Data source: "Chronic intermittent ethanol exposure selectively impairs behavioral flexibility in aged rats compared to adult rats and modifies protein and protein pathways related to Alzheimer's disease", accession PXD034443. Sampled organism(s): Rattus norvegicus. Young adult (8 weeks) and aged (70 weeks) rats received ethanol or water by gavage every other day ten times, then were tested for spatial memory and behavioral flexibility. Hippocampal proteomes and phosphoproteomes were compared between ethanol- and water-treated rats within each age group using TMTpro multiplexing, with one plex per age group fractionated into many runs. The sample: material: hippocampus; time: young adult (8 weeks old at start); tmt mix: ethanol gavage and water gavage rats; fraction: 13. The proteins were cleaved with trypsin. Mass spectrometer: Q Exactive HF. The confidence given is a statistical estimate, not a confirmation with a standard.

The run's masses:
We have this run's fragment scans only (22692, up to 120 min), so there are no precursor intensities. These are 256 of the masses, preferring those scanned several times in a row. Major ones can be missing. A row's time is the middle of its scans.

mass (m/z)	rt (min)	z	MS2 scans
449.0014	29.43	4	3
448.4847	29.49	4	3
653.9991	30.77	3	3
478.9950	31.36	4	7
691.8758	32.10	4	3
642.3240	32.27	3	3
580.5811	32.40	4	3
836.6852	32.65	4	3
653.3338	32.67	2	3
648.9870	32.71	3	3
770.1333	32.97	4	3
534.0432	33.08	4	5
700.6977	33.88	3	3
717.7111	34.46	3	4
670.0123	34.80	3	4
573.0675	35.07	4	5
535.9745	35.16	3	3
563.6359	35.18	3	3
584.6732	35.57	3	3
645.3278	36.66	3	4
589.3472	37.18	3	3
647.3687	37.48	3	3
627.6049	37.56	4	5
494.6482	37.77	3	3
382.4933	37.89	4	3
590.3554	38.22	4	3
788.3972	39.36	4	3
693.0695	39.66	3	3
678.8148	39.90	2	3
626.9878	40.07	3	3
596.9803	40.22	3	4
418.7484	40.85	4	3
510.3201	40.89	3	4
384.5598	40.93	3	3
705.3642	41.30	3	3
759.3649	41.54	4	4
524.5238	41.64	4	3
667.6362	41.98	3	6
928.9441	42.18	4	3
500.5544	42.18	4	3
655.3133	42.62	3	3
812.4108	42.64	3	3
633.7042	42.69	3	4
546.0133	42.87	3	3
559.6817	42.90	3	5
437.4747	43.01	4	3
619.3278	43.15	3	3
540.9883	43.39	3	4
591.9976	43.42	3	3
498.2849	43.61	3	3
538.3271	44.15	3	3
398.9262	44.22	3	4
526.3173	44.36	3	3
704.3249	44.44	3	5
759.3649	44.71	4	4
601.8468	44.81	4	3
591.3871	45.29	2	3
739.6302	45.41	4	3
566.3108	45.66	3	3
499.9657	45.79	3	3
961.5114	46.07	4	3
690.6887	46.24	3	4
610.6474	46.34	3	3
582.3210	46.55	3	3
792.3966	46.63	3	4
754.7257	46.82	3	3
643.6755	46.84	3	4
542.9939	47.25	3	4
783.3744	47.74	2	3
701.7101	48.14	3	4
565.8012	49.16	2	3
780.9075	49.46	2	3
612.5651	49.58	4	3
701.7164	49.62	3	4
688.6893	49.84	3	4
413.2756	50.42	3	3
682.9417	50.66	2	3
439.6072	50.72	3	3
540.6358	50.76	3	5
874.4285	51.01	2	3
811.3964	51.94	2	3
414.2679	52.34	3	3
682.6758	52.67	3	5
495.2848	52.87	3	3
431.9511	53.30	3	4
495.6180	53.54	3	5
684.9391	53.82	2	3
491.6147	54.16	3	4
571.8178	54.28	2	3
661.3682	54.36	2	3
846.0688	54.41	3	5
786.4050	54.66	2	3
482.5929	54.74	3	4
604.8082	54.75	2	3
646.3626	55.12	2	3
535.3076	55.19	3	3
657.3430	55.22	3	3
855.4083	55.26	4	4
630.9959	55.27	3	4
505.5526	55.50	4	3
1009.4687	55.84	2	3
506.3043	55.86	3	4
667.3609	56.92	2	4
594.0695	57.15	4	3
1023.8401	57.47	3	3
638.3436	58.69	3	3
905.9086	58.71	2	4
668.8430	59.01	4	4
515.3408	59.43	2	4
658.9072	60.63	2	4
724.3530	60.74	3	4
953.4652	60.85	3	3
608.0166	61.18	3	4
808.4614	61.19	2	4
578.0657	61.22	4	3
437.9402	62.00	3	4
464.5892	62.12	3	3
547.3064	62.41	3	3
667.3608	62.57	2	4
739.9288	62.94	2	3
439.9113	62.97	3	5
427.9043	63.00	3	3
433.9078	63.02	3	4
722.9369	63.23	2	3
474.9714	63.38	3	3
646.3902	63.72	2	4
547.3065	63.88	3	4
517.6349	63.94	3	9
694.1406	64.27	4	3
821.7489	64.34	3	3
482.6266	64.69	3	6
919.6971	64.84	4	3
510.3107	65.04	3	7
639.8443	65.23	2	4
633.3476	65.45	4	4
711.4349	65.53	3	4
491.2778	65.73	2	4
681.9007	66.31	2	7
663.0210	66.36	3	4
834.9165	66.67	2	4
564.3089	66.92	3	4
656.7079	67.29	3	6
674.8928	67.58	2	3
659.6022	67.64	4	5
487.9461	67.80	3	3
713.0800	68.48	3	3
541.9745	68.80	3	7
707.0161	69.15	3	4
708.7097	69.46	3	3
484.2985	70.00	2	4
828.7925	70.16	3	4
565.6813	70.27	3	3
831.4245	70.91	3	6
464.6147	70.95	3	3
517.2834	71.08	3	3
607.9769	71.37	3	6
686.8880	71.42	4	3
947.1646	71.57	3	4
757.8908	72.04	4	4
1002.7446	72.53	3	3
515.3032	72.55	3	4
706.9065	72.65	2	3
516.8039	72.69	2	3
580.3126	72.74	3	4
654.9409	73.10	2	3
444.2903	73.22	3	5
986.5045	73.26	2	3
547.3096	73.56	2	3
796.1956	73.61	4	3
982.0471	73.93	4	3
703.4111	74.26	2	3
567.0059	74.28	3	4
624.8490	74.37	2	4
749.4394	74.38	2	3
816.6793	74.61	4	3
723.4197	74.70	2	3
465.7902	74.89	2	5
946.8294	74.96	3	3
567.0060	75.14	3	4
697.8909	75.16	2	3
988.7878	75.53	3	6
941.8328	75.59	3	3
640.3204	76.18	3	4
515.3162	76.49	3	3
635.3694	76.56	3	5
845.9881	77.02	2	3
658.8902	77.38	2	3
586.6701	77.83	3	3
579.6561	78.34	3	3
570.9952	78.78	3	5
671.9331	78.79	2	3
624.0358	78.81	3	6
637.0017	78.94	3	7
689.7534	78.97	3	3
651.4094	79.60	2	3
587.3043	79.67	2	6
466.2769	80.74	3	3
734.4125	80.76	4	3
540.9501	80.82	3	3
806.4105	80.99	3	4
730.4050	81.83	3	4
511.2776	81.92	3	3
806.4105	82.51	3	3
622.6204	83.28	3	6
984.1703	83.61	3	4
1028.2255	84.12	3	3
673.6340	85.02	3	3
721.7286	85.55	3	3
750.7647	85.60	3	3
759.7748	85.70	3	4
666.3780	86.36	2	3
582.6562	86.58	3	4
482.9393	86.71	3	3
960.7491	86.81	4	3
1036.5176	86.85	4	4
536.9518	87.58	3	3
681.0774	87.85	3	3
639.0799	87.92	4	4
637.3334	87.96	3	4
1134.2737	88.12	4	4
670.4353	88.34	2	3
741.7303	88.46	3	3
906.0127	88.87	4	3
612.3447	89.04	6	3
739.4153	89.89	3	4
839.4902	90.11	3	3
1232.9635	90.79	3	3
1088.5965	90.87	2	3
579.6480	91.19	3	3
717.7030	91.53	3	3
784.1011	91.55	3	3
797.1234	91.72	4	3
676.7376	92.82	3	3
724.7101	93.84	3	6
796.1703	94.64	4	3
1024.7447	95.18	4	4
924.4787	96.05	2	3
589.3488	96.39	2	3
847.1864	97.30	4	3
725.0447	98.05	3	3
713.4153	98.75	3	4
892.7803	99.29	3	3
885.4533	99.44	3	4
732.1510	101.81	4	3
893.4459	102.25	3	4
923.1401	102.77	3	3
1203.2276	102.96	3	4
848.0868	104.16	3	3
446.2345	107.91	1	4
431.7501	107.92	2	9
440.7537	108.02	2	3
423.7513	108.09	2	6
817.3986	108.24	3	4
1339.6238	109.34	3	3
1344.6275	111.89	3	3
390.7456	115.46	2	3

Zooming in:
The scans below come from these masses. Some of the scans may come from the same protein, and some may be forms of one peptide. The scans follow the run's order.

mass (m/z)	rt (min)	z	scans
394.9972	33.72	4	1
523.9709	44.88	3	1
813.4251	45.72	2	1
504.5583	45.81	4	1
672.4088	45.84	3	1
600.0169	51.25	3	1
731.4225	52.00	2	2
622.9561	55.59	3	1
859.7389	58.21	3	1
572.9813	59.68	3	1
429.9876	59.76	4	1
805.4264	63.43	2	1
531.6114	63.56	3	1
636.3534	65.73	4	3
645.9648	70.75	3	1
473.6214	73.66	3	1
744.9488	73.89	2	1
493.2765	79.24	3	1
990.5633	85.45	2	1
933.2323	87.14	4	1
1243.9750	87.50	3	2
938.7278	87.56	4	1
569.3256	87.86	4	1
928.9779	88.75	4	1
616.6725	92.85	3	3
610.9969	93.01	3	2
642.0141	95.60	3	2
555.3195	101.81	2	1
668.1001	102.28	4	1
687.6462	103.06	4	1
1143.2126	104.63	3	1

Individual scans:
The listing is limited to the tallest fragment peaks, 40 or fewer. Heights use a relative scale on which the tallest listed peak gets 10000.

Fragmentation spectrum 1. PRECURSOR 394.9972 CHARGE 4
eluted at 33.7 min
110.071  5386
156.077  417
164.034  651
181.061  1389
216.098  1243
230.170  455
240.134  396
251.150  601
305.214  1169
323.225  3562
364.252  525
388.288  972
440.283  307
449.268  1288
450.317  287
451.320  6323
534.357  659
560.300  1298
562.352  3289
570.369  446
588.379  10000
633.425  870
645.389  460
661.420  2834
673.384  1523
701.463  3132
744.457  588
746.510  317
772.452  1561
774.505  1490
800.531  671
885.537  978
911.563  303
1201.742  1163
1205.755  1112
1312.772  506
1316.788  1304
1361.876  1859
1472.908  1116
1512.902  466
Labelled peaks: {"y1": 451.320, "y2": 588.379, "y3": 701.463, "y4": 800.531, "y2-H2O": 570.369, "b3-NH3": 560.300, "a1": 364.252, "internal LH": 251.150, "immonium H": 110.071, "cleaved tag": 305.214}
Matches:
1) [TMTpro]-SQGSLVLHK[TMTpro]: high, 98%
Source protein: Ras-related protein Ral-B (Ralb, P36860)

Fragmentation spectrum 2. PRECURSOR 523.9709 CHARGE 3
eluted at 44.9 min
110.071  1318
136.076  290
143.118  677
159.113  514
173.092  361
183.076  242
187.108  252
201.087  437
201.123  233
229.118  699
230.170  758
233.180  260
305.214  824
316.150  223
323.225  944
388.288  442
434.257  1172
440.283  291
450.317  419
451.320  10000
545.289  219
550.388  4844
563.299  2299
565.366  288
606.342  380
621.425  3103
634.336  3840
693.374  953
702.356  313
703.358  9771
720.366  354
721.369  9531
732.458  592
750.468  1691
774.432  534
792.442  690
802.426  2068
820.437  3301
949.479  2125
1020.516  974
Labelled peaks: {"y1": 451.320, "y2": 550.388, "y3": 621.425, "y4": 750.468, "b1": 434.257, "b2": 563.299, "b3": 634.336, "b4": 721.369, "b5": 820.437, "b6": 949.479, "b7": 1020.516, "y4-H2O": 732.458, "b2-H2O": 545.289, "b4-H2O": 703.358, "b5-H2O": 802.426, "a3": 606.342, "a4": 693.374, "a5": 792.442, "internal SV-CO": 159.113, "internal EA-CO": 173.092, "internal EA-H2O": 183.076, "internal SV": 187.108, "internal EA": 201.087, "internal VE-CO": 201.123, "internal VE": 229.118, "internal SVE": 316.150, "cleaved tag": 305.214}
Matches:
1) [TMTpro]-EEASVEAVK[TMTpro]: high, 99%
Source protein: G-protein coupled receptor-associated sorting protein 1 (Gprasp1, Q920R4)

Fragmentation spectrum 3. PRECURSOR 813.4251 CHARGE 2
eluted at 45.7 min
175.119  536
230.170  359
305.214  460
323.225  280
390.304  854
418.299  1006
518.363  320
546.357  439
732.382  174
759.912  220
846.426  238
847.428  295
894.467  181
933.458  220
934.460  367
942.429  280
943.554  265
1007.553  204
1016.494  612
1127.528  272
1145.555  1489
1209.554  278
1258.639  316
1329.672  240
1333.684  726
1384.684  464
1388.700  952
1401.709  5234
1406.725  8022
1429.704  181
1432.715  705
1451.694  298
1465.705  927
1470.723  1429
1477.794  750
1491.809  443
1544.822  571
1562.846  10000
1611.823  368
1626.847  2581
Labelled peaks: {"y1": 175.119, "y6": 732.382, "y7": 846.426, "y8": 933.458, "b1": 418.299, "b2": 546.357, "b5": 894.467, "b6": 1007.553, "y9-CH4SO": 1016.494, "b6-CH4SO": 943.554, "a1": 390.304, "a2": 518.363, "cleaved tag": 305.214}
Matches:
1) [TMTpro]-IQM[Oxidation]SNLMNQAR: fairly high, 90%
Source protein: V-type proton ATPase subunit E 1 (Atp6v1e1, Q6PCU2)

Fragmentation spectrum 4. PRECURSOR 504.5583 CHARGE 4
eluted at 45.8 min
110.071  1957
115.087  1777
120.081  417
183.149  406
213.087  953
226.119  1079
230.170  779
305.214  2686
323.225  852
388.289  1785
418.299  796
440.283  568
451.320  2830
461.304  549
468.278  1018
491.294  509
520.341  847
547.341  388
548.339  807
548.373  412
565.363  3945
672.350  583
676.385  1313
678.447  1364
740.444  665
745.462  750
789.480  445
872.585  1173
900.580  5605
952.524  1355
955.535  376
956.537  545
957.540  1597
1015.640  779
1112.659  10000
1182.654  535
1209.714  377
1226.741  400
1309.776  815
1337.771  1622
Labelled peaks: {"y1": 451.320, "y2": 565.363, "y3": 678.447, "b1": 468.278, "b2": 900.580, "b4": 1112.659, "b5": 1209.714, "b6": 1337.771, "y2-NH3": 548.339, "y4-NH3": 789.480, "a1": 440.283, "a2": 872.585, "a6": 1309.776, "internal PD": 213.087, "internal PQ": 226.119, "cleaved tag": 305.214}
Matches:
1) [TMTpro]-YK[TMTpro]PDPQINK[TMTpro]: high, 99%
Source protein: Phosphatidylinositol-3-phosphatase SAC1 (Sacm1l, Q9ES21)

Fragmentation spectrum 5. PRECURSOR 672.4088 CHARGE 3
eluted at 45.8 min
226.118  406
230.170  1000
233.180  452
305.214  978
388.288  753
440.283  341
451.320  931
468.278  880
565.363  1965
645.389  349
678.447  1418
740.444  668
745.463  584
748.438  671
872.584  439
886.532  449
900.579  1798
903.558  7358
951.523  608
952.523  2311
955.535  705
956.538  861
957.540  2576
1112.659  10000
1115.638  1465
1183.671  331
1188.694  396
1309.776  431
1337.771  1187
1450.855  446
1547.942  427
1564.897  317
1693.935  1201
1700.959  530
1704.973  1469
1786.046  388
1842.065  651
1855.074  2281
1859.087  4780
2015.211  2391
Same neutral mass as scan 4, at another charge and at about the same time. Recurring here: that scan's b1, b2, b4, b6, y1, y2 and y3.
Labelled peaks: {"y1": 451.320, "y2": 565.363, "y3": 678.447, "y5": 903.558, "y7": 1115.638, "y8": 1547.942, "b1": 468.278, "b2": 900.579, "b4": 1112.659, "b6": 1337.771, "b7": 1450.855, "b8": 1564.897, "y5-NH3": 886.532, "a1": 440.283, "a2": 872.584, "a6": 1309.776, "parent": 2015.211, "internal PQ": 226.118, "internal K[TMTpro]PD": 645.389, "cleaved tag": 305.214}
Matches:
1) [TMTpro]-YK[TMTpro]PDPQINK[TMTpro]: high, 99%
Source protein: Phosphatidylinositol-3-phosphatase SAC1 (Sacm1l, Q9ES21)

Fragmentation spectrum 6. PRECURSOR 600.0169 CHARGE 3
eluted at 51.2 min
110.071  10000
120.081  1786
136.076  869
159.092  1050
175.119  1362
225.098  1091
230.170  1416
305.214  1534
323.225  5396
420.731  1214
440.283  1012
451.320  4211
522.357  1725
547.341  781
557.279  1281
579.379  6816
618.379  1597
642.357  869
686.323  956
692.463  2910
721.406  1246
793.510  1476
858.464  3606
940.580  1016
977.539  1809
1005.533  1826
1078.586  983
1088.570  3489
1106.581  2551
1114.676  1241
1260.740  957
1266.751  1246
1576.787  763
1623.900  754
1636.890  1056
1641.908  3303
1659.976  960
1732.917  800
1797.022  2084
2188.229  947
Labelled peaks: {"y1": 451.320, "y2": 522.357, "y3": 579.379, "y4": 692.463, "y5": 793.510, "y6": 940.580, "b5": 858.464, "b6": 1005.533, "b7": 1106.581, "b5-H2O^2": 420.731, "b7-H2O": 1088.570, "a6": 977.539, "a7": 1078.586, "immonium H": 110.071, "immonium F": 120.081, "cleaved tag": 305.214}
Matches:
1) [TMTpro]-HSTLDFTLGAK[TMTpro]: high, 99%
Source protein: Spermine synthase (Sms, Q3MIE9)

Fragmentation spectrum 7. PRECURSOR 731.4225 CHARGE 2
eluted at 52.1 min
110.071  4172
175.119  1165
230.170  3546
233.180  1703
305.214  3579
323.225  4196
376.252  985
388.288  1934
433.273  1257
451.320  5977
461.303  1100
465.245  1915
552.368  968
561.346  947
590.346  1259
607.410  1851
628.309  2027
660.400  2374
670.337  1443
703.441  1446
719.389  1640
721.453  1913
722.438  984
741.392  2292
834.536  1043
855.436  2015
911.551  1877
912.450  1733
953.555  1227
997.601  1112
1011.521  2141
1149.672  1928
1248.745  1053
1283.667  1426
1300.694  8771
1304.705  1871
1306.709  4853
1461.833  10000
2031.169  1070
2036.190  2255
Labelled peaks: {"y1": 451.320, "y3": 607.410, "y4": 721.453, "y5": 834.536, "y6": 997.601, "b1": 465.245, "b2": 628.309, "b3": 741.392, "b4": 855.436, "b5": 912.450, "b6": 1011.521, "y4-H2O": 703.441, "parent": 1461.833, "cleaved tag": 305.214}
Matches:
1) [TMTpro]-C[Carbamidomethyl]YLNGVK[TMTpro]: high, 99%
Source protein: Chloride channel protein (Clcn6, A6IU39)

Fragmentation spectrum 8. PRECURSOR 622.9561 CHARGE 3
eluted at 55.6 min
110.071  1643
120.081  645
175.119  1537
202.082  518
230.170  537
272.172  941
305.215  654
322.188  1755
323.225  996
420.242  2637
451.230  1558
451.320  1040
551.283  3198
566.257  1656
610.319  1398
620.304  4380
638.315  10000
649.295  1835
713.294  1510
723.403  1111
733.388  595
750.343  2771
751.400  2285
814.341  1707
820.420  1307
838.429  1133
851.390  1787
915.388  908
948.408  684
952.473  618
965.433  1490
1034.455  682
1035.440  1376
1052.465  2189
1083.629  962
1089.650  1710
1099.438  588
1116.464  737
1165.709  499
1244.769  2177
Labelled peaks: {"y1": 175.119, "y2": 322.188, "y3": 451.230, "y4": 566.257, "y5": 713.294, "y6": 814.341, "y7": 915.388, "y9": 1116.464, "b1": 420.242, "b2": 551.283, "b3": 638.315, "b4": 751.400, "b5": 838.429, "b6": 952.473, "y5-CH4SO": 649.295, "y6-CH4SO": 750.343, "y7-CH4SO": 851.390, "y8-CH4SO": 965.433, "y9-CH4SO": 1052.465, "y9-NH3": 1099.438, "b3-H2O": 620.304, "b4-H2O": 733.388, "b5-H2O": 820.420, "a3": 610.319, "a4": 723.403, "internal SN": 202.082, "immonium F": 120.081, "cleaved tag": 305.215}
Matches:
1) [TMTpro]-DMSISNTTM[Oxidation]DEFR: high, 99%
Source protein: Cullin-3 (Cul3, B5DF89)

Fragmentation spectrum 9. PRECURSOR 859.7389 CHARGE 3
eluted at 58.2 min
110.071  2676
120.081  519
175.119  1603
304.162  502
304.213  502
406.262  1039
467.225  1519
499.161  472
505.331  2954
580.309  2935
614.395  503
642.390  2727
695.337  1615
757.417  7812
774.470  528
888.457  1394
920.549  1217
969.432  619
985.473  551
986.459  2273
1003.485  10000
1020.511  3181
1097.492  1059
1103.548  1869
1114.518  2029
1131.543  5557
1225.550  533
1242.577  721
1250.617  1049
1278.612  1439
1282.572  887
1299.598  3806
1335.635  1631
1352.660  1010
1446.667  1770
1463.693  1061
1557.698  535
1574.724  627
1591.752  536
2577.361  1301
Labelled peaks: {"y1": 175.119, "y2": 304.162, "y3": 467.225, "y4": 580.309, "y5": 695.337, "y7": 986.459, "y8": 1114.518, "y9": 1242.577, "y10": 1299.598, "y11": 1446.667, "y12": 1574.724, "b1": 406.262, "b2": 505.331, "b3": 642.390, "b4": 757.417, "b5": 888.457, "b6": 1003.485, "b7": 1131.543, "b8": 1278.612, "b9": 1335.635, "b10": 1463.693, "b11": 1591.752, "y7-NH3": 969.432, "y8-NH3": 1097.492, "y9-NH3": 1225.550, "y10-NH3": 1282.572, "y12-NH3": 1557.698, "b6-H2O": 985.473, "a3": 614.395, "a7": 1103.548, "a8": 1250.617, "internal HDMD": 499.161, "immonium H": 110.071, "immonium F": 120.081}
Matches:
1) [TMTpro]-TVHDMDQFGQQQYDIYER: high, 99%
Source protein: Plakophilin 4 (Pkp4, F1M2K6)

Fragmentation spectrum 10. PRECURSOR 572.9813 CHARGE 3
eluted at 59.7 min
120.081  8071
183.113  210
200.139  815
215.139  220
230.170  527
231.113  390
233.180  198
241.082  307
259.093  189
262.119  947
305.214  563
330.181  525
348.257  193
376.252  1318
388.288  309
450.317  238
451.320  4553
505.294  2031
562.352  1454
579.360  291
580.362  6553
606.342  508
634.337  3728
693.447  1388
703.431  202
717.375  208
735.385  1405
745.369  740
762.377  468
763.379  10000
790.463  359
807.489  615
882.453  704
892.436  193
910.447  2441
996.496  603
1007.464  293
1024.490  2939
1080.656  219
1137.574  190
Labelled peaks: {"y1": 451.320, "y2": 580.362, "y3": 693.447, "y4": 807.489, "b1": 376.252, "b2": 505.294, "b3": 634.337, "b4": 763.379, "b5": 910.447, "b6": 1024.490, "b7": 1137.574, "y2-H2O": 562.352, "y4-NH3": 790.463, "b4-H2O": 745.369, "b5-H2O": 892.436, "b6-NH3": 1007.464, "a1": 348.257, "a3": 606.342, "a4": 735.385, "a5": 882.453, "a6": 996.496, "internal EE-H2O": 241.082, "internal EE": 259.093, "internal FN": 262.119, "immonium F": 120.081, "cleaved tag": 305.214}
Matches:
1) [TMTpro]-AEEEFNIEK[TMTpro]: high, 99%
Source protein: V-type proton ATPase subunit E 1 (Atp6v1e1, Q6PCU2)

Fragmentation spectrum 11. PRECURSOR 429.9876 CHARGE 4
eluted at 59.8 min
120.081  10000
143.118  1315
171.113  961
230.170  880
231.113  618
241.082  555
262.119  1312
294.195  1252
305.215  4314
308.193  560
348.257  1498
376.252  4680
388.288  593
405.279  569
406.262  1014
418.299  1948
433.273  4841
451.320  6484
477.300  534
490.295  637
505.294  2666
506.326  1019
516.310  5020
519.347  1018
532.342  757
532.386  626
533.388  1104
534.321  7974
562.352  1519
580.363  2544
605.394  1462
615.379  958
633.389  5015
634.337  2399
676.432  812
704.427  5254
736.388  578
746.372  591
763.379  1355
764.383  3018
Same neutral mass as scan 10, at another charge and at about the same time. The peaks in common include that scan's b1, b2, b3, b4, y1 and y2.
Labelled peaks: {"y1": 451.320, "y2": 580.363, "b1": 376.252, "b2": 505.294, "b3": 634.337, "b4": 763.379, "y2-H2O": 562.352, "a1": 348.257, "a2": 477.300, "immonium F": 120.081, "cleaved tag": 305.215}
Matches:
1) [TMTpro]-AEEEFNIEK[TMTpro]: high, 99%
Source protein: V-type proton ATPase subunit E 1 (Atp6v1e1, Q6PCU2)

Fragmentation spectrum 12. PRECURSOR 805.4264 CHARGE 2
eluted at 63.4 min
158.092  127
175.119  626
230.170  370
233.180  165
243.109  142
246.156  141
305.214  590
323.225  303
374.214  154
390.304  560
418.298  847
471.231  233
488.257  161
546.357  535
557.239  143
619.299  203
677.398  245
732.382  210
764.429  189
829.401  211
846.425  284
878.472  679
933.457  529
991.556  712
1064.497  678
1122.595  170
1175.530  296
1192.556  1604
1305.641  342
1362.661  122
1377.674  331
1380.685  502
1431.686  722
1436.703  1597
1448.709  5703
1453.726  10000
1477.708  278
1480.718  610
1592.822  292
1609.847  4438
Against scan 3, the neutral mass is about 16.00 Da lighter. Shared peaks include that scan's b1, b2, y1, y6, y7 and y8. Shifted by that mass: scan 3's b5 to 878.472, b6 to 991.556.
Labelled peaks: {"y1": 175.119, "y2": 246.156, "y3": 374.214, "y4": 488.257, "y5": 619.299, "y6": 732.382, "y7": 846.425, "y8": 933.457, "y9": 1064.497, "y10": 1192.556, "b1": 418.298, "b2": 546.357, "b3": 677.398, "b4": 764.429, "b5": 878.472, "b6": 991.556, "b7": 1122.595, "y1-NH3": 158.092, "y4-NH3": 471.231, "y7-NH3": 829.401, "y10-NH3": 1175.530, "a1": 390.304, "parent": 1609.847, "cleaved tag": 305.214}
Matches:
1) [TMTpro]-IQMSNLMNQAR: high, 99%
Source protein: V-type proton ATPase subunit E 1 (Atp6v1e1, Q6PCU2)

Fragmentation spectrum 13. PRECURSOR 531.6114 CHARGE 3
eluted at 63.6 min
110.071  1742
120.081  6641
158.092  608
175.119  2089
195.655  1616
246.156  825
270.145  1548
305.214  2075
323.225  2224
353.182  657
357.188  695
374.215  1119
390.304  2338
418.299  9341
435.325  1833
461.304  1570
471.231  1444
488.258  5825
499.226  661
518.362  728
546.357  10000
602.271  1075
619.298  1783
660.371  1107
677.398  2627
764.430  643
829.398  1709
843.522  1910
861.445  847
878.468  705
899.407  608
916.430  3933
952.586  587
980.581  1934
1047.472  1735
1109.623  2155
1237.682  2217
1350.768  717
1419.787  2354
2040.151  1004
Against scan 12, this peptide measures about 17.03 Da lighter. The peaks in common include that scan's b2, b3, b4, y1, y2, y3, y4 and y5. Moved by the same mass: scan 12's b5 to 861.445, y7 to 829.398, y8 to 916.430, y9 to 1047.472.
Labelled peaks: {"y1": 175.119, "y2": 246.156, "y3": 374.215, "y4": 488.258, "y5": 619.298, "y7": 829.398, "y8": 916.430, "y9": 1047.472, "b1": 418.299, "b2": 546.357, "b3": 677.398, "b4": 764.430, "b5": 861.445, "y1-NH3": 158.092, "y3-NH3": 357.188, "y4-NH3": 471.231, "y5-NH3": 602.271, "y8-NH3": 899.407, "b3-NH3": 660.371, "a1": 390.304, "a2": 518.362, "cleaved tag": 305.214}
Matches:
1) [TMTpro]-IQMSN[Ammonia-loss]LMNQAR: medium, 65%
2) something else: very low, 35%
Source protein: V-type proton ATPase subunit E 1 (Atp6v1e1, Q6PCU2), if the peptide is right

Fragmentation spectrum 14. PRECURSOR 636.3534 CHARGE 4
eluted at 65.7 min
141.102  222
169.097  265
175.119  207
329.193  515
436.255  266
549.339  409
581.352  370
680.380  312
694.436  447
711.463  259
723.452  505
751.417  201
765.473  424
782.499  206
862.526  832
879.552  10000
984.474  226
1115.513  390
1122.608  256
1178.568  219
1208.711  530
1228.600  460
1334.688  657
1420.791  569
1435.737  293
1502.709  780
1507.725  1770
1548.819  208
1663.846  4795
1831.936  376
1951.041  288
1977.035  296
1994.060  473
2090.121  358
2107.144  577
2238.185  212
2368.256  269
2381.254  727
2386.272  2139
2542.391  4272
Labelled peaks: {"y1": 175.119, "y3": 329.193, "y6": 711.463, "y7": 782.499, "y8": 879.552, "y11": 1208.711, "y13": 1420.791, "y18": 1994.060, "y19": 2107.144, "b1": 436.255, "b2": 549.339, "b3": 680.380, "b4": 751.417, "b7": 1122.608, "b9": 1334.688, "b10": 1435.737, "b11": 1548.819, "b12": 1663.846, "b14": 1831.936, "y5-NH3": 581.352, "y6-NH3": 694.436, "y7-NH3": 765.473, "y8-NH3": 862.526, "y18-NH3": 1977.035, "y19-NH3": 2090.121, "parent": 2542.391, "internal PA-CO": 141.102, "internal PA": 169.097}
Matches:
1) [TMTpro]-MIMATNRPDTLDPALLRPGR: high, 99%
Source protein: 26S proteasome regulatory subunit 10B (Psmc6, A6KDZ6)

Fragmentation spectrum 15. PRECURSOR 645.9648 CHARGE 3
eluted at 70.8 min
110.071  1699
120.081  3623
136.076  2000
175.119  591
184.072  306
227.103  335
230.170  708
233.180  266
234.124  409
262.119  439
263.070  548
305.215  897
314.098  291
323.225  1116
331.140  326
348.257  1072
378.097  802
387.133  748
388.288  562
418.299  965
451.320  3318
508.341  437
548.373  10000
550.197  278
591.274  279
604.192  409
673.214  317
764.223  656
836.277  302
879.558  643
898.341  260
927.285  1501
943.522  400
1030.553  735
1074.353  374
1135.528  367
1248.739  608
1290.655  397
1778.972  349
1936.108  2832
Labelled peaks: {"y1": 451.320, "y2": 548.373, "b2": 263.070, "b3": 378.097, "b5": 604.192, "b6": 764.223, "b7": 927.285, "b8": 1074.353, "b3-CH4SO": 314.098, "internal PE": 227.103, "internal FN-CO": 234.124, "internal FN": 262.119, "internal PEC[Carbamidomethyl]": 387.133, "internal PEC[Carbamidomethyl]Y": 550.197, "immonium F": 120.081, "immonium Y": 136.076, "cleaved tag": 305.215}
Matches:
1) M[Oxidation]DDPEC[Carbamidomethyl]YFNSLPK[TMTpro]: high, 99%
Source protein: Kynurenine--oxoglutarate transaminase 3 (Kyat3, Q58FK9)

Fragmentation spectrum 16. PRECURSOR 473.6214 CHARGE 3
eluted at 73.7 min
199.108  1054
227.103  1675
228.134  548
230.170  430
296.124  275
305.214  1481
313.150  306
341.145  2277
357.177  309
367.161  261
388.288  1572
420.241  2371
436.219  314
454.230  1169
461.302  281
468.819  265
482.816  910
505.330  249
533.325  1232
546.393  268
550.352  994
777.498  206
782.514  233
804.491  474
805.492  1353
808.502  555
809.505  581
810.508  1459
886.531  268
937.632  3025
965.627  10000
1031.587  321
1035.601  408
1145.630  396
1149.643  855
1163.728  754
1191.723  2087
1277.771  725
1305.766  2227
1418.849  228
Labelled peaks: no assignments
Matches: no confident match

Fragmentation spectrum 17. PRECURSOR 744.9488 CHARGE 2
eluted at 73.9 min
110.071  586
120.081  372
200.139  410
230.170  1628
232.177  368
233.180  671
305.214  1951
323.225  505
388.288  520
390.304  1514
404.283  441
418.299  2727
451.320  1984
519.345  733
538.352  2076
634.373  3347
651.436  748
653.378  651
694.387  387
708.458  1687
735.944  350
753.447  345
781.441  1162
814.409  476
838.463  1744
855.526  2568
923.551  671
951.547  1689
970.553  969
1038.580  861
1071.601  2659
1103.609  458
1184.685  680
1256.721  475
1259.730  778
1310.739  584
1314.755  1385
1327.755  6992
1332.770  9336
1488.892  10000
Labelled peaks: {"y1": 451.320, "y2": 538.352, "y3": 651.436, "y4": 708.458, "y5": 855.526, "y6": 970.553, "y7": 1071.601, "b1": 418.299, "b2": 519.345, "b3": 634.373, "b4": 781.441, "b5": 838.463, "b6": 951.547, "b7": 1038.580, "a1": 390.304, "a4": 753.447, "a6": 923.551, "parent-H2O^2": 735.944, "parent": 1488.892, "immonium F": 120.081, "cleaved tag": 305.214}
Matches:
1) [TMTpro]-LTDFGLSK[TMTpro]: low, 60%
2) [TMTpro]-ITDFGLSK[TMTpro]: low, 40%
Leucine and isoleucine cannot be told apart here.
Source protein: Ribosomal protein S6 kinase alpha-1 (Rps6ka1, Q63531) (or a close relative)

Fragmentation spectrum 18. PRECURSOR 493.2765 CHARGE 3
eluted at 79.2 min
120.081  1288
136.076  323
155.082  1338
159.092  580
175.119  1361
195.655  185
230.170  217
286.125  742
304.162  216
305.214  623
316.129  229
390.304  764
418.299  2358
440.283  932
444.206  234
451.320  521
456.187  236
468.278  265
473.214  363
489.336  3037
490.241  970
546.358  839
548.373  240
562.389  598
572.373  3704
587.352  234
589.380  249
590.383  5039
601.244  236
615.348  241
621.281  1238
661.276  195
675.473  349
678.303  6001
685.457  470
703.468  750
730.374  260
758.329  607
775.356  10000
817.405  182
Labelled peaks: {"y1": 175.119, "y2": 304.162, "y3": 490.241, "y4": 621.281, "y5": 678.303, "y6": 775.356, "b1": 418.299, "b2": 489.336, "b3": 590.383, "b4": 703.468, "y3-NH3": 473.214, "y5-NH3": 661.276, "y6-NH3": 758.329, "b3-H2O": 572.373, "b4-H2O": 685.457, "a1": 390.304, "a3": 562.389, "a4": 675.473, "internal PG": 155.082, "internal WE": 316.129, "internal PGMWE": 601.244, "immonium W": 159.092, "cleaved tag": 305.214}
Matches:
1) [TMTpro]-IATLPGMWER: high, 99%
Source protein: a variant or close relative of Kynurenine--oxoglutarate transaminase 3 (Kyat3, Q58FK9)

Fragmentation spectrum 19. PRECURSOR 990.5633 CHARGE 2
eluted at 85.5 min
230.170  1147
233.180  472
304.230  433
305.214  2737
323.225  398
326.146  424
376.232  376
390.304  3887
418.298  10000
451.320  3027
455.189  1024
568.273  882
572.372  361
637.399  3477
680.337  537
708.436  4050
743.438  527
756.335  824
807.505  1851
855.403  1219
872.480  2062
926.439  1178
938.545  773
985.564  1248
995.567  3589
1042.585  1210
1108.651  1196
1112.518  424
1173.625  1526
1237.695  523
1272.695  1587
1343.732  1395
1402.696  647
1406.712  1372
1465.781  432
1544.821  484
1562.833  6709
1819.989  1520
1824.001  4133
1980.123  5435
Labelled peaks: {"y1": 451.320, "y2": 637.399, "y3": 708.436, "y4": 807.505, "y5": 938.545, "y6": 995.567, "y7": 1108.651, "y8": 1237.695, "y11": 1465.781, "y12": 1562.833, "b1": 418.298, "b3": 572.372, "b5": 743.438, "b6": 872.480, "b7": 985.564, "b8": 1042.585, "b9": 1173.625, "b10": 1272.695, "b11": 1343.732, "y12-H2O": 1544.821, "a1": 390.304, "parent": 1980.123, "internal PGGN": 326.146, "internal PGGNE": 455.189, "internal PGGNEI": 568.273, "cleaved tag": 305.214}
Matches:
1) [TMTpro]-LPGGNEIGMVAWK[TMTpro]: high, 99%
Source protein: Acetyl-CoA carboxylase 1 (Acaca, P11497)

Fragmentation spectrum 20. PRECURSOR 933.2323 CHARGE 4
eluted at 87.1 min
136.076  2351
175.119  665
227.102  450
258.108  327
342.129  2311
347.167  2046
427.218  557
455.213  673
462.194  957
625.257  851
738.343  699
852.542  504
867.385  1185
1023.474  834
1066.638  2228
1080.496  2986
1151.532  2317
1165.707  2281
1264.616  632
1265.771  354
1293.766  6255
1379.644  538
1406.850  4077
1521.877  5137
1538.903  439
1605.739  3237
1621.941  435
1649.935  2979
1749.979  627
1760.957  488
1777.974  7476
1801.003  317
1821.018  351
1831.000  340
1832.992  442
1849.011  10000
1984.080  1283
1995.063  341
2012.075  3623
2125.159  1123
Labelled peaks: {"y1": 175.119, "y3": 347.167, "b2": 852.542, "b4": 1066.638, "b5": 1165.707, "b6": 1293.766, "b7": 1406.850, "b8": 1521.877, "b9": 1649.935, "b10-H2O": 1760.957, "b11-NH3": 1832.992, "b12-H2O": 1995.063, "a6": 1265.771, "a9": 1621.941, "internal PED": 342.129, "internal LPED": 455.213, "immonium Y": 136.076}
Matches:
1) [TMTpro]-K[TMTpro]DVDVQIDQEAYLPEDIAGGVEIYNGDR: fairly high, 90%
Source protein: a variant or close relative of V-type proton ATPase subunit E 1 (Atp6v1e1, Q6PCU2)

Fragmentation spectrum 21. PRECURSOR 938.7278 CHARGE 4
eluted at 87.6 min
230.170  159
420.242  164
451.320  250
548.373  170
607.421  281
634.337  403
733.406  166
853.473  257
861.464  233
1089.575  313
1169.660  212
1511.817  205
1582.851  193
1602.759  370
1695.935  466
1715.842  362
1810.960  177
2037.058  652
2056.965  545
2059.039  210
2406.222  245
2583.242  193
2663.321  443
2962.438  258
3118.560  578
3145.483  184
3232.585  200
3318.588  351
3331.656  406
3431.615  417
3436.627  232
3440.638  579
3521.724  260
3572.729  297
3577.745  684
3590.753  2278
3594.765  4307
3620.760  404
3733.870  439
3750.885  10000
Labelled peaks: {"y1": 451.320, "y2": 607.421, "y7": 1169.660, "y11": 1511.817, "y12": 1582.851, "y13": 1695.935, "y14": 1810.960, "y16": 2037.058, "y21": 2663.321, "y25": 3118.560, "b1": 420.242, "b3": 634.337, "b4": 733.406, "b5": 861.464, "b7": 1089.575, "b11": 1602.759, "b12": 1715.842, "b15": 2056.965, "b21": 2583.242, "b26": 3145.483}
Matches:
1) [TMTpro]-DVDVQIDQEAYLPEDIAGGVEIYNGDRK[TMTpro] and a sodium ion in place of a proton (+21.982 Da), position not fixed by the fragments: fairly high, 90%
Source protein: a variant or close relative of V-type proton ATPase subunit E 1 (Atp6v1e1, Q6PCU2)

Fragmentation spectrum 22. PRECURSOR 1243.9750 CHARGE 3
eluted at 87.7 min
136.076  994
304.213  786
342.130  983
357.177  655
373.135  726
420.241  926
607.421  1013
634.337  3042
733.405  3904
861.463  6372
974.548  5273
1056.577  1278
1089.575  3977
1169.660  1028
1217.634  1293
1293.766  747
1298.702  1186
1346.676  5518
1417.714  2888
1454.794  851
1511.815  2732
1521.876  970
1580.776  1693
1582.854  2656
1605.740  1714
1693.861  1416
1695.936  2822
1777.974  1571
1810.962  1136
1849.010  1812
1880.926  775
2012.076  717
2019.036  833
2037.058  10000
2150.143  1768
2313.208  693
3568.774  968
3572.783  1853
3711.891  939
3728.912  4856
Against scan 21, the neutral mass is about 21.98 Da lighter. Recurring here: that scan's b7, y2, y7, y11, y12, y13, y14 and y16. Shifted by that mass: that scan's b11 to 1580.776, b12 to 1693.861.
Labelled peaks: {"y2": 607.421, "y2^2": 304.213, "y6": 1056.577, "y7": 1169.660, "y8": 1298.702, "y10": 1454.794, "y11": 1511.815, "y12": 1582.854, "y13": 1695.936, "y14": 1810.962, "y16": 2037.058, "y17": 2150.143, "y18": 2313.208, "b1": 420.241, "b3": 634.337, "b4": 733.405, "b5": 861.463, "b6": 974.548, "b7": 1089.575, "b8": 1217.634, "b9": 1346.676, "b10": 1417.714, "b11": 1580.776, "b12": 1693.861, "y16-H2O": 2019.036, "internal PED": 342.130, "internal QID": 357.177, "internal DQE": 373.135, "immonium Y": 136.076}
Matches:
1) [TMTpro]-DVDVQIDQEAYLPEDIAGGVEIYNGDRK[TMTpro]: high, 99%
Source protein: a variant or close relative of V-type proton ATPase subunit E 1 (Atp6v1e1, Q6PCU2)

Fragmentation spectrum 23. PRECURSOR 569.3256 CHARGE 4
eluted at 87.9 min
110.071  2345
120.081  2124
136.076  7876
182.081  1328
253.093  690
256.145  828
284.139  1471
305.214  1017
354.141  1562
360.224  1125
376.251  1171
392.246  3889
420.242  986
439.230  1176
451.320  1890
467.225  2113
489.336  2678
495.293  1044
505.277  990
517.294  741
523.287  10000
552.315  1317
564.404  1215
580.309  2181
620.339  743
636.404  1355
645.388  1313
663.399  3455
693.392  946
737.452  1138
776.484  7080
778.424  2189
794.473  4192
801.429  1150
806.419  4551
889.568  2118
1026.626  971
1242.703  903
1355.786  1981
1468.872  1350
Labelled peaks: no assignments
Matches: no reliable match

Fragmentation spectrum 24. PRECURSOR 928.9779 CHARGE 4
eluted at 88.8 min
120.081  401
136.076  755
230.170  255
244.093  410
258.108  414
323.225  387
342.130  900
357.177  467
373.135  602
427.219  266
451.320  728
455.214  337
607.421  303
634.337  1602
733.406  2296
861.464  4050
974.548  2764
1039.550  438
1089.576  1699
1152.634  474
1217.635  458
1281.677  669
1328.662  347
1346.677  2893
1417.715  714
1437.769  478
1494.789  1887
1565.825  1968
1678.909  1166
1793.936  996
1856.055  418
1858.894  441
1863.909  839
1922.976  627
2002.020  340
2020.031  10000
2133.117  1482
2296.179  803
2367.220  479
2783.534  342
Relative to scan 22, this peptide measures about 17.02 Da lighter. Shared peaks include that scan's b4, b5, b6, b7, b8, b9, b10 and y2. Moved by the same mass: scan 22's y6 to 1039.550, y7 to 1152.634, y8 to 1281.677, y10 to 1437.769, y11 to 1494.789.
Labelled peaks: {"y1": 451.320, "y2": 607.421, "y6": 1039.550, "y7": 1152.634, "y8": 1281.677, "y10": 1437.769, "y11": 1494.789, "y12": 1565.825, "y13": 1678.909, "y14": 1793.936, "y15": 1922.976, "y16": 2020.031, "y17": 2133.117, "y18": 2296.179, "y19": 2367.220, "b3": 634.337, "b4": 733.406, "b5": 861.464, "b6": 974.548, "b7": 1089.576, "b8": 1217.635, "b9": 1346.677, "b10": 1417.715, "y16-H2O": 2002.020, "b9-H2O": 1328.662, "internal DQ": 244.093, "internal QE": 258.108, "internal PED": 342.130, "internal QID": 357.177, "internal DQE": 373.135, "internal LPED": 455.214, "immonium Y": 136.076}
Matches:
1) [TMTpro]-DVDVQIDQEAYLPEDIAGGVEIYN[Ammonia-loss]GDRK[TMTpro]: medium, 70%
2) something else: very low, 30%
Source protein: a variant or close relative of V-type proton ATPase subunit E 1 (Atp6v1e1, Q6PCU2), if the peptide is right

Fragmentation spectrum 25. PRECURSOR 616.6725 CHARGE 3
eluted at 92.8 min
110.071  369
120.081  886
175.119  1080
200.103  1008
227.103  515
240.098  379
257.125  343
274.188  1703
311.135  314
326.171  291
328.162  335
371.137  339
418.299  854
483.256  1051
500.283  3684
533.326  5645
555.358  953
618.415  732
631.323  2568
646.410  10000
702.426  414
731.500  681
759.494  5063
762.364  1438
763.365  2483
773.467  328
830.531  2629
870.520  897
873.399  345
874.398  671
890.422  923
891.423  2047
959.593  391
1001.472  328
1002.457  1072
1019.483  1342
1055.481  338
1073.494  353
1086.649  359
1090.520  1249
Labelled peaks: {"y1": 175.119, "y2": 274.188, "y4": 500.283, "y5": 631.323, "y6": 762.364, "y7": 890.422, "b1": 418.299, "b2": 533.326, "b3": 646.410, "b4": 759.494, "b5": 830.531, "b7": 1086.649, "y4-NH3": 483.256, "y7-NH3": 873.399, "a3": 618.415, "a4": 731.500, "internal AQ": 200.103, "internal PE": 227.103, "internal QQ": 257.125, "internal PEV": 326.171, "internal AQQ": 328.162}
Matches:
1) [TMTpro]-LDLIAQQMMPEVR: high, 99%
Source protein: V-type proton ATPase subunit E 1 (Atp6v1e1, Q6PCU2)

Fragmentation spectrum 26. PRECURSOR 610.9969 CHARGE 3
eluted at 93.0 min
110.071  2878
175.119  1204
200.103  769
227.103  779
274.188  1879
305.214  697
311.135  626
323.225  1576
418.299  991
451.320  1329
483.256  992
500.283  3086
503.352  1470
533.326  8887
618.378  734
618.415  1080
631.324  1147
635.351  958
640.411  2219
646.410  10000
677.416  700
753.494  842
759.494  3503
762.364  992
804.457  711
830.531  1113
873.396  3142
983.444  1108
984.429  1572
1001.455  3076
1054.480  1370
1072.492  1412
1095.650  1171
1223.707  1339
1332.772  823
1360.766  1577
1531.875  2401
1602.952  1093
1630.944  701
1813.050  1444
Against scan 25, this peptide measures about 17.03 Da lighter. Shared peaks include scan 25's b3, b4, b5, y1, y2, y4, y5 and y6. Shifted by that mass: scan 25's y7 to 873.396.
Labelled peaks: {"y1": 175.119, "y2": 274.188, "y4": 500.283, "y5": 631.324, "y6": 762.364, "y7": 873.396, "y8": 1001.455, "y9": 1072.492, "b1": 418.299, "b2": 533.326, "b3": 646.410, "b4": 759.494, "b5": 830.531, "y4-NH3": 483.256, "y8-H2O": 983.444, "y8-NH3": 984.429, "y9-H2O": 1054.480, "a3": 618.415, "internal AQ": 200.103, "internal PE": 227.103, "internal AQQ[Ammonia-loss]": 311.135, "cleaved tag": 305.214}
Matches:
1) [TMTpro]-LDLIAQQ[Ammonia-loss]MMPEVR: low, 50%
2) [TMTpro]-LDLIAQ[Ammonia-loss]QMMPEVR: very low, 25%
3) something else: very low, 25%
Too few site-determining ions to place the modification firmly.
Source protein: V-type proton ATPase subunit E 1 (Atp6v1e1, Q6PCU2), if the peptide is right

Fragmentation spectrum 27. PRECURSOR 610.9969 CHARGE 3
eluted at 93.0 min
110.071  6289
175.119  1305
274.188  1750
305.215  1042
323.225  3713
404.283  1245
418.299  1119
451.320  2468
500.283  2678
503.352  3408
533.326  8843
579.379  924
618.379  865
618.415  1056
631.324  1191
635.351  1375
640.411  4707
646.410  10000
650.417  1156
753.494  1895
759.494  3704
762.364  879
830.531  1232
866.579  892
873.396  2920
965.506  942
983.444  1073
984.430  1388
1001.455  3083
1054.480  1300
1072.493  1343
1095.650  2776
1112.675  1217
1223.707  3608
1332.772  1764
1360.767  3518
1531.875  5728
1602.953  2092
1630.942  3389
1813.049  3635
Labelled peaks: {"y1": 175.119, "y2": 274.188, "y4": 500.283, "y5": 631.324, "y6": 762.364, "y7": 873.396, "y8": 1001.455, "y9": 1072.493, "b1": 418.299, "b2": 533.326, "b3": 646.410, "b4": 759.494, "b5": 830.531, "y8-H2O": 983.444, "y8-NH3": 984.430, "y9-H2O": 1054.480, "a3": 618.415, "cleaved tag": 305.215}
Matches:
1) [TMTpro]-LDLIAQQ[Ammonia-loss]MMPEVR: low, 45%
2) [TMTpro]-LDLIAQ[Ammonia-loss]QMMPEVR: very low, 25%
3) something else: very low, 30%
Too few site-determining ions to place the modification firmly.
Source protein: V-type proton ATPase subunit E 1 (Atp6v1e1, Q6PCU2), if the peptide is right

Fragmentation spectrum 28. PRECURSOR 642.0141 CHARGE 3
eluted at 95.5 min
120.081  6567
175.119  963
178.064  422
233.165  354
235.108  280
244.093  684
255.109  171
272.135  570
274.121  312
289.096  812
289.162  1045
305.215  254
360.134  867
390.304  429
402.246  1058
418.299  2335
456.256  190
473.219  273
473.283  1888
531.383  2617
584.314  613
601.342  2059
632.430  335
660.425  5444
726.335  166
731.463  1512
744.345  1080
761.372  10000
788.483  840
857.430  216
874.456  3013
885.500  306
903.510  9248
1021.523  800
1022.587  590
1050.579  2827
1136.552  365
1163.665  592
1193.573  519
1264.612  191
Labelled peaks: {"y1": 175.119, "y2": 289.162, "y3": 402.246, "y4": 473.283, "y5": 601.342, "y6": 761.372, "y7": 874.456, "y8": 1021.523, "y9": 1136.552, "y10": 1193.573, "y11": 1264.612, "b1": 418.299, "b2": 531.383, "b3": 660.425, "b4": 731.463, "b5": 788.483, "b6": 903.510, "b7": 1050.579, "b8": 1163.665, "y2-NH3": 272.135, "y4-NH3": 456.256, "y5-NH3": 584.314, "y6-NH3": 744.345, "y7-NH3": 857.430, "b6-H2O": 885.500, "a1": 390.304, "a3": 632.430, "a7": 1022.587, "internal AGD": 244.093, "internal IC[Carbamidomethyl]": 274.121, "internal C[Carbamidomethyl]Q": 289.096, "internal C[Carbamidomethyl]QA": 360.134, "internal IC[Carbamidomethyl]QA": 473.219, "immonium F": 120.081, "cleaved tag": 305.215}
Matches:
1) [TMTpro]-LLEAGDFIC[Carbamidomethyl]QALNR: high, 99%
Source protein: Hydroxymethylglutaryl-CoA lyase, mitochondrial (Hmgcl, P97519)

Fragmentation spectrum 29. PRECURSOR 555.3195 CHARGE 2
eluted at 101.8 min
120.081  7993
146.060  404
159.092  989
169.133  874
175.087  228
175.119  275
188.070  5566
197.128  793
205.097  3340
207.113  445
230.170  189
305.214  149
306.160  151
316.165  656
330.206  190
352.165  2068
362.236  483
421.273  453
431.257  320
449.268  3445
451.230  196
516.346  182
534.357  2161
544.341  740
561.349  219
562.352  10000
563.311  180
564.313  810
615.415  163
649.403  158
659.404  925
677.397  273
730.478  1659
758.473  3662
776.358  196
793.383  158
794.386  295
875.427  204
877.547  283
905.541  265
Labelled peaks: {"y1": 205.097, "y2": 352.165, "y3": 451.230, "b1": 362.236, "b2": 449.268, "b3": 562.352, "b4": 659.404, "b5": 758.473, "b6": 905.541, "b2-H2O": 431.257, "b3-H2O": 544.341, "a2": 421.273, "a3": 534.357, "a5": 730.478, "a6": 877.547, "internal PV-CO": 169.133, "internal PV": 197.128, "immonium F": 120.081, "immonium W": 159.092, "cleaved tag": 305.214}
Matches:
1) [TMTpro]-GSIPVFW: high, 99%
Source protein: Phosphatidylinositol-3-phosphatase SAC1 (Sacm1l, Q9ES21)

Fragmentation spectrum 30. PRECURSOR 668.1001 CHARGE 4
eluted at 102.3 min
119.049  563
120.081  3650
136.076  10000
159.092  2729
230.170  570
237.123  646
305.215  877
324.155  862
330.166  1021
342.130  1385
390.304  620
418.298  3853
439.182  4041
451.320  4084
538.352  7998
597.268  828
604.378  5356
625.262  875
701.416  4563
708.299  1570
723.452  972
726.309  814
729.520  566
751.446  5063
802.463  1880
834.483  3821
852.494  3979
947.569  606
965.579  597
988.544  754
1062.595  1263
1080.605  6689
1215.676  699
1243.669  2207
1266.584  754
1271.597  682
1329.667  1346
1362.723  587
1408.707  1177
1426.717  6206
Labelled peaks: {"y1": 451.320, "y2": 538.352, "y3": 701.416, "y4": 802.463, "y5": 988.544, "y8": 1329.667, "y9": 1426.717, "b1": 418.298, "b2": 604.378, "b3": 751.446, "b4": 852.494, "b5": 965.579, "b6": 1080.605, "b7": 1243.669, "y9-H2O": 1408.707, "b4-H2O": 834.483, "b5-H2O": 947.569, "b6-H2O": 1062.595, "a1": 390.304, "a3": 723.452, "a7": 1215.676, "internal PPE": 324.155, "internal TLD": 330.166, "internal PED": 342.130, "internal PPED": 439.182, "internal PPEDW": 625.262, "internal PPEDWT": 726.309, "immonium F": 120.081, "immonium Y": 136.076, "immonium W": 159.092, "cleaved tag": 305.215}
Matches:
1) [TMTpro]-LWFTLDYPPEDWTYSK[TMTpro]: high, 99%
Source protein: NADH-cytochrome b5 reductase 1 (Cyb5r1, Q5EB81)

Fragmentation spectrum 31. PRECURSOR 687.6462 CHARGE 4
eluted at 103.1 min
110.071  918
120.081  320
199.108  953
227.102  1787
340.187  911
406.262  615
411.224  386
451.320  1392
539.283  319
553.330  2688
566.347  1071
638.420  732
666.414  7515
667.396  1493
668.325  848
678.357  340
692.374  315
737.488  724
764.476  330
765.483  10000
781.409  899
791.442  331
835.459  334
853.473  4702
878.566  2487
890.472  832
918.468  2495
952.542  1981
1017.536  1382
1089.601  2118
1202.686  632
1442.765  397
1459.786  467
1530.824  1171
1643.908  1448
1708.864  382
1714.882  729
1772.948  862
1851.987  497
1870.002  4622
Labelled peaks: {"y1": 451.320, "y2": 566.347, "y3": 667.396, "y4": 853.473, "y5": 952.542, "y6": 1089.601, "y7": 1202.686, "y9": 1459.786, "y10": 1530.824, "y11": 1643.908, "y12": 1772.948, "y13": 1870.002, "b1": 406.262, "b2": 553.330, "b3": 666.414, "b4": 765.483, "b5": 878.566, "y4-H2O": 835.459, "y9-NH3": 1442.765, "y13-H2O": 1851.987, "a3": 638.420, "a4": 737.488, "internal PE-CO": 199.108, "internal PE": 227.102, "internal IPE": 340.187, "internal PELA": 411.224, "internal PELAQ": 539.283, "internal PELAQE": 668.325, "immonium H": 110.071, "immonium F": 120.081}
Matches:
1) [TMTpro]-TFLVIPELAQELHVWTDK[TMTpro]: high, 99%
Source protein: Cytosolic purine 5'-nucleotidase (Nt5c2, D3ZMY7)

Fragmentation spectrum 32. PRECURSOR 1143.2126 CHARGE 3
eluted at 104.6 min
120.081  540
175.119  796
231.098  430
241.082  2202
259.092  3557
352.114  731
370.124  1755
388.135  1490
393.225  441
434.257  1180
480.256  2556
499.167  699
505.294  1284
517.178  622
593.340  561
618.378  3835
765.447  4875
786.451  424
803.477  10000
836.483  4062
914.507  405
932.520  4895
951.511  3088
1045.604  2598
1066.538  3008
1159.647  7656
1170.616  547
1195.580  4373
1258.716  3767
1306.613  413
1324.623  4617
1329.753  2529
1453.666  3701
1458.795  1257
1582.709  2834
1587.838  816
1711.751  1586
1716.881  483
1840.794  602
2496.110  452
Labelled peaks: {"y1": 175.119, "y3": 393.225, "y4": 480.256, "y5": 593.340, "y7": 803.477, "y8": 932.520, "y9": 1045.604, "y10": 1159.647, "y11": 1258.716, "y12": 1329.753, "y13": 1458.795, "y14": 1587.838, "y15": 1716.881, "b1": 434.257, "b2": 505.294, "b3": 618.378, "b4": 765.447, "b5": 836.483, "b6": 951.511, "b7": 1066.538, "b8": 1195.580, "b9": 1324.623, "b10": 1453.666, "b11": 1582.709, "b12": 1711.751, "b13": 1840.794, "b19": 2496.110, "y7-NH3": 786.451, "y8-H2O": 914.507, "b9-H2O": 1306.613, "internal EE-CO": 231.098, "internal EE-H2O": 241.082, "internal EE": 259.092, "internal EEE-H2O": 370.124, "internal EEE": 388.135, "internal EEEE": 517.178, "immonium F": 120.081}
Matches:
1) [TMTpro]-EALFADDEEEEEEEEAVNLEPLISAFR: high, 99%
Source protein: G-protein coupled receptor-associated sorting protein 1 (Gprasp1, Q920R4)

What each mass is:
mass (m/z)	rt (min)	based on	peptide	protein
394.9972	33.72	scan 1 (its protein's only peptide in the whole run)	[TMTpro]-SQGSLVLHK[TMTpro]	Ralb (rests on one peptide)
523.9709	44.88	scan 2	[TMTpro]-EEASVEAVK[TMTpro]	Gprasp1
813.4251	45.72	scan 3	[TMTpro]-IQM[Oxidation]SNLMNQAR	Atp6v1e1
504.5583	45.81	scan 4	[TMTpro]-YK[TMTpro]PDPQINK[TMTpro]	Sacm1l
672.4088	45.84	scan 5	[TMTpro]-YK[TMTpro]PDPQINK[TMTpro]	Sacm1l
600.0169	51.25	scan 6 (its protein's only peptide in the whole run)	[TMTpro]-HSTLDFTLGAK[TMTpro]	Sms (rests on one peptide)
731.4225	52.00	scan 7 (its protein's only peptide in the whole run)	[TMTpro]-C[Carbamidomethyl]YLNGVK[TMTpro]	Clcn6 (rests on one peptide)
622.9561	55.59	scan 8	[TMTpro]-DMSISNTTM[Oxidation]DEFR	Cul3
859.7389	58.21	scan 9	[TMTpro]-TVHDMDQFGQQQYDIYER	Pkp4
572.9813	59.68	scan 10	[TMTpro]-AEEEFNIEK[TMTpro]	Atp6v1e1
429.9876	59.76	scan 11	[TMTpro]-AEEEFNIEK[TMTpro]	Atp6v1e1
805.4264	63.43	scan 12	[TMTpro]-IQMSNLMNQAR	Atp6v1e1
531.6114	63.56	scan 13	[TMTpro]-IQMSN[Ammonia-loss]LMNQAR (uncertain)	Atp6v1e1, if the peptide is right
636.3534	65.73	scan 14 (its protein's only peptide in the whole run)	[TMTpro]-MIMATNRPDTLDPALLRPGR	Psmc6 (rests on one peptide)
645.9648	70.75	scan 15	M[Oxidation]DDPEC[Carbamidomethyl]YFNSLPK[TMTpro]	Kyat3
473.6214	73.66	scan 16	unlabelled	-
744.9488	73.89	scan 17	[TMTpro]-LTDFGLSK[TMTpro] (I or L uncertain)	Rps6ka1 (or a close relative)
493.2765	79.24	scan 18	[TMTpro]-IATLPGMWER	a variant or close relative of Kyat3
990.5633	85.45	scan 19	[TMTpro]-LPGGNEIGMVAWK[TMTpro]	Acaca
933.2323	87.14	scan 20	[TMTpro]-K[TMTpro]DVDVQIDQEAYLPEDIAGGVEIYNGDR	a variant or close relative of Atp6v1e1
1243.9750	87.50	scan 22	[TMTpro]-DVDVQIDQEAYLPEDIAGGVEIYNGDRK[TMTpro]	a variant or close relative of Atp6v1e1
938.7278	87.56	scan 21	[TMTpro]-DVDVQIDQEAYLPEDIAGGVEIYNGDRK[TMTpro] with a sodium ion in place of a proton (+21.982 Da); the site is not settled	a variant or close relative of Atp6v1e1
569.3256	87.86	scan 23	unlabelled	-
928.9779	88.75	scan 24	[TMTpro]-DVDVQIDQEAYLPEDIAGGVEIYN[Ammonia-loss]GDRK[TMTpro] (uncertain)	a variant or close relative of Atp6v1e1, if the peptide is right
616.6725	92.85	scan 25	[TMTpro]-LDLIAQQMMPEVR	Atp6v1e1
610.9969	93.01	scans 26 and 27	[TMTpro]-LDLIAQQ[Ammonia-loss]MMPEVR (uncertain)	Atp6v1e1, if the peptide is right
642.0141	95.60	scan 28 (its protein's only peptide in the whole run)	[TMTpro]-LLEAGDFIC[Carbamidomethyl]QALNR	Hmgcl (rests on one peptide)
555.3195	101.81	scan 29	[TMTpro]-GSIPVFW	Sacm1l
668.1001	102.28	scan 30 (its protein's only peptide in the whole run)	[TMTpro]-LWFTLDYPPEDWTYSK[TMTpro]	Cyb5r1 (rests on one peptide)
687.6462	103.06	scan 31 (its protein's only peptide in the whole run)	[TMTpro]-TFLVIPELAQELHVWTDK[TMTpro]	Nt5c2 (rests on one peptide)
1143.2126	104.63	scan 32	[TMTpro]-EALFADDEEEEEEEEAVNLEPLISAFR	Gprasp1

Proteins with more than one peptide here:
- Scans 2 and 32: 2 peptides of G-protein coupled receptor-associated sorting protein 1 (Gprasp1, Q920R4). These scans cover residues 816-824 and 1301-1327 of its 1346 residues.
- Scans 3, 10, 11, 12, 20, 21, 22 and 25: 5 peptides of V-type proton ATPase subunit E 1 (Atp6v1e1, Q6PCU2) or of its close relatives. Scans 13, 24, 26 and 27 may belong here too.
- Scans 4, 5 and 29: 2 peptides of Phosphatidylinositol-3-phosphatase SAC1 (Sacm1l, Q9ES21). These scans cover residues 258-264 and 272-280 of its 587 residues.
- Scans 15 and 18: 2 peptides of Kynurenine--oxoglutarate transaminase 3 (Kyat3, Q58FK9) or of its close relatives.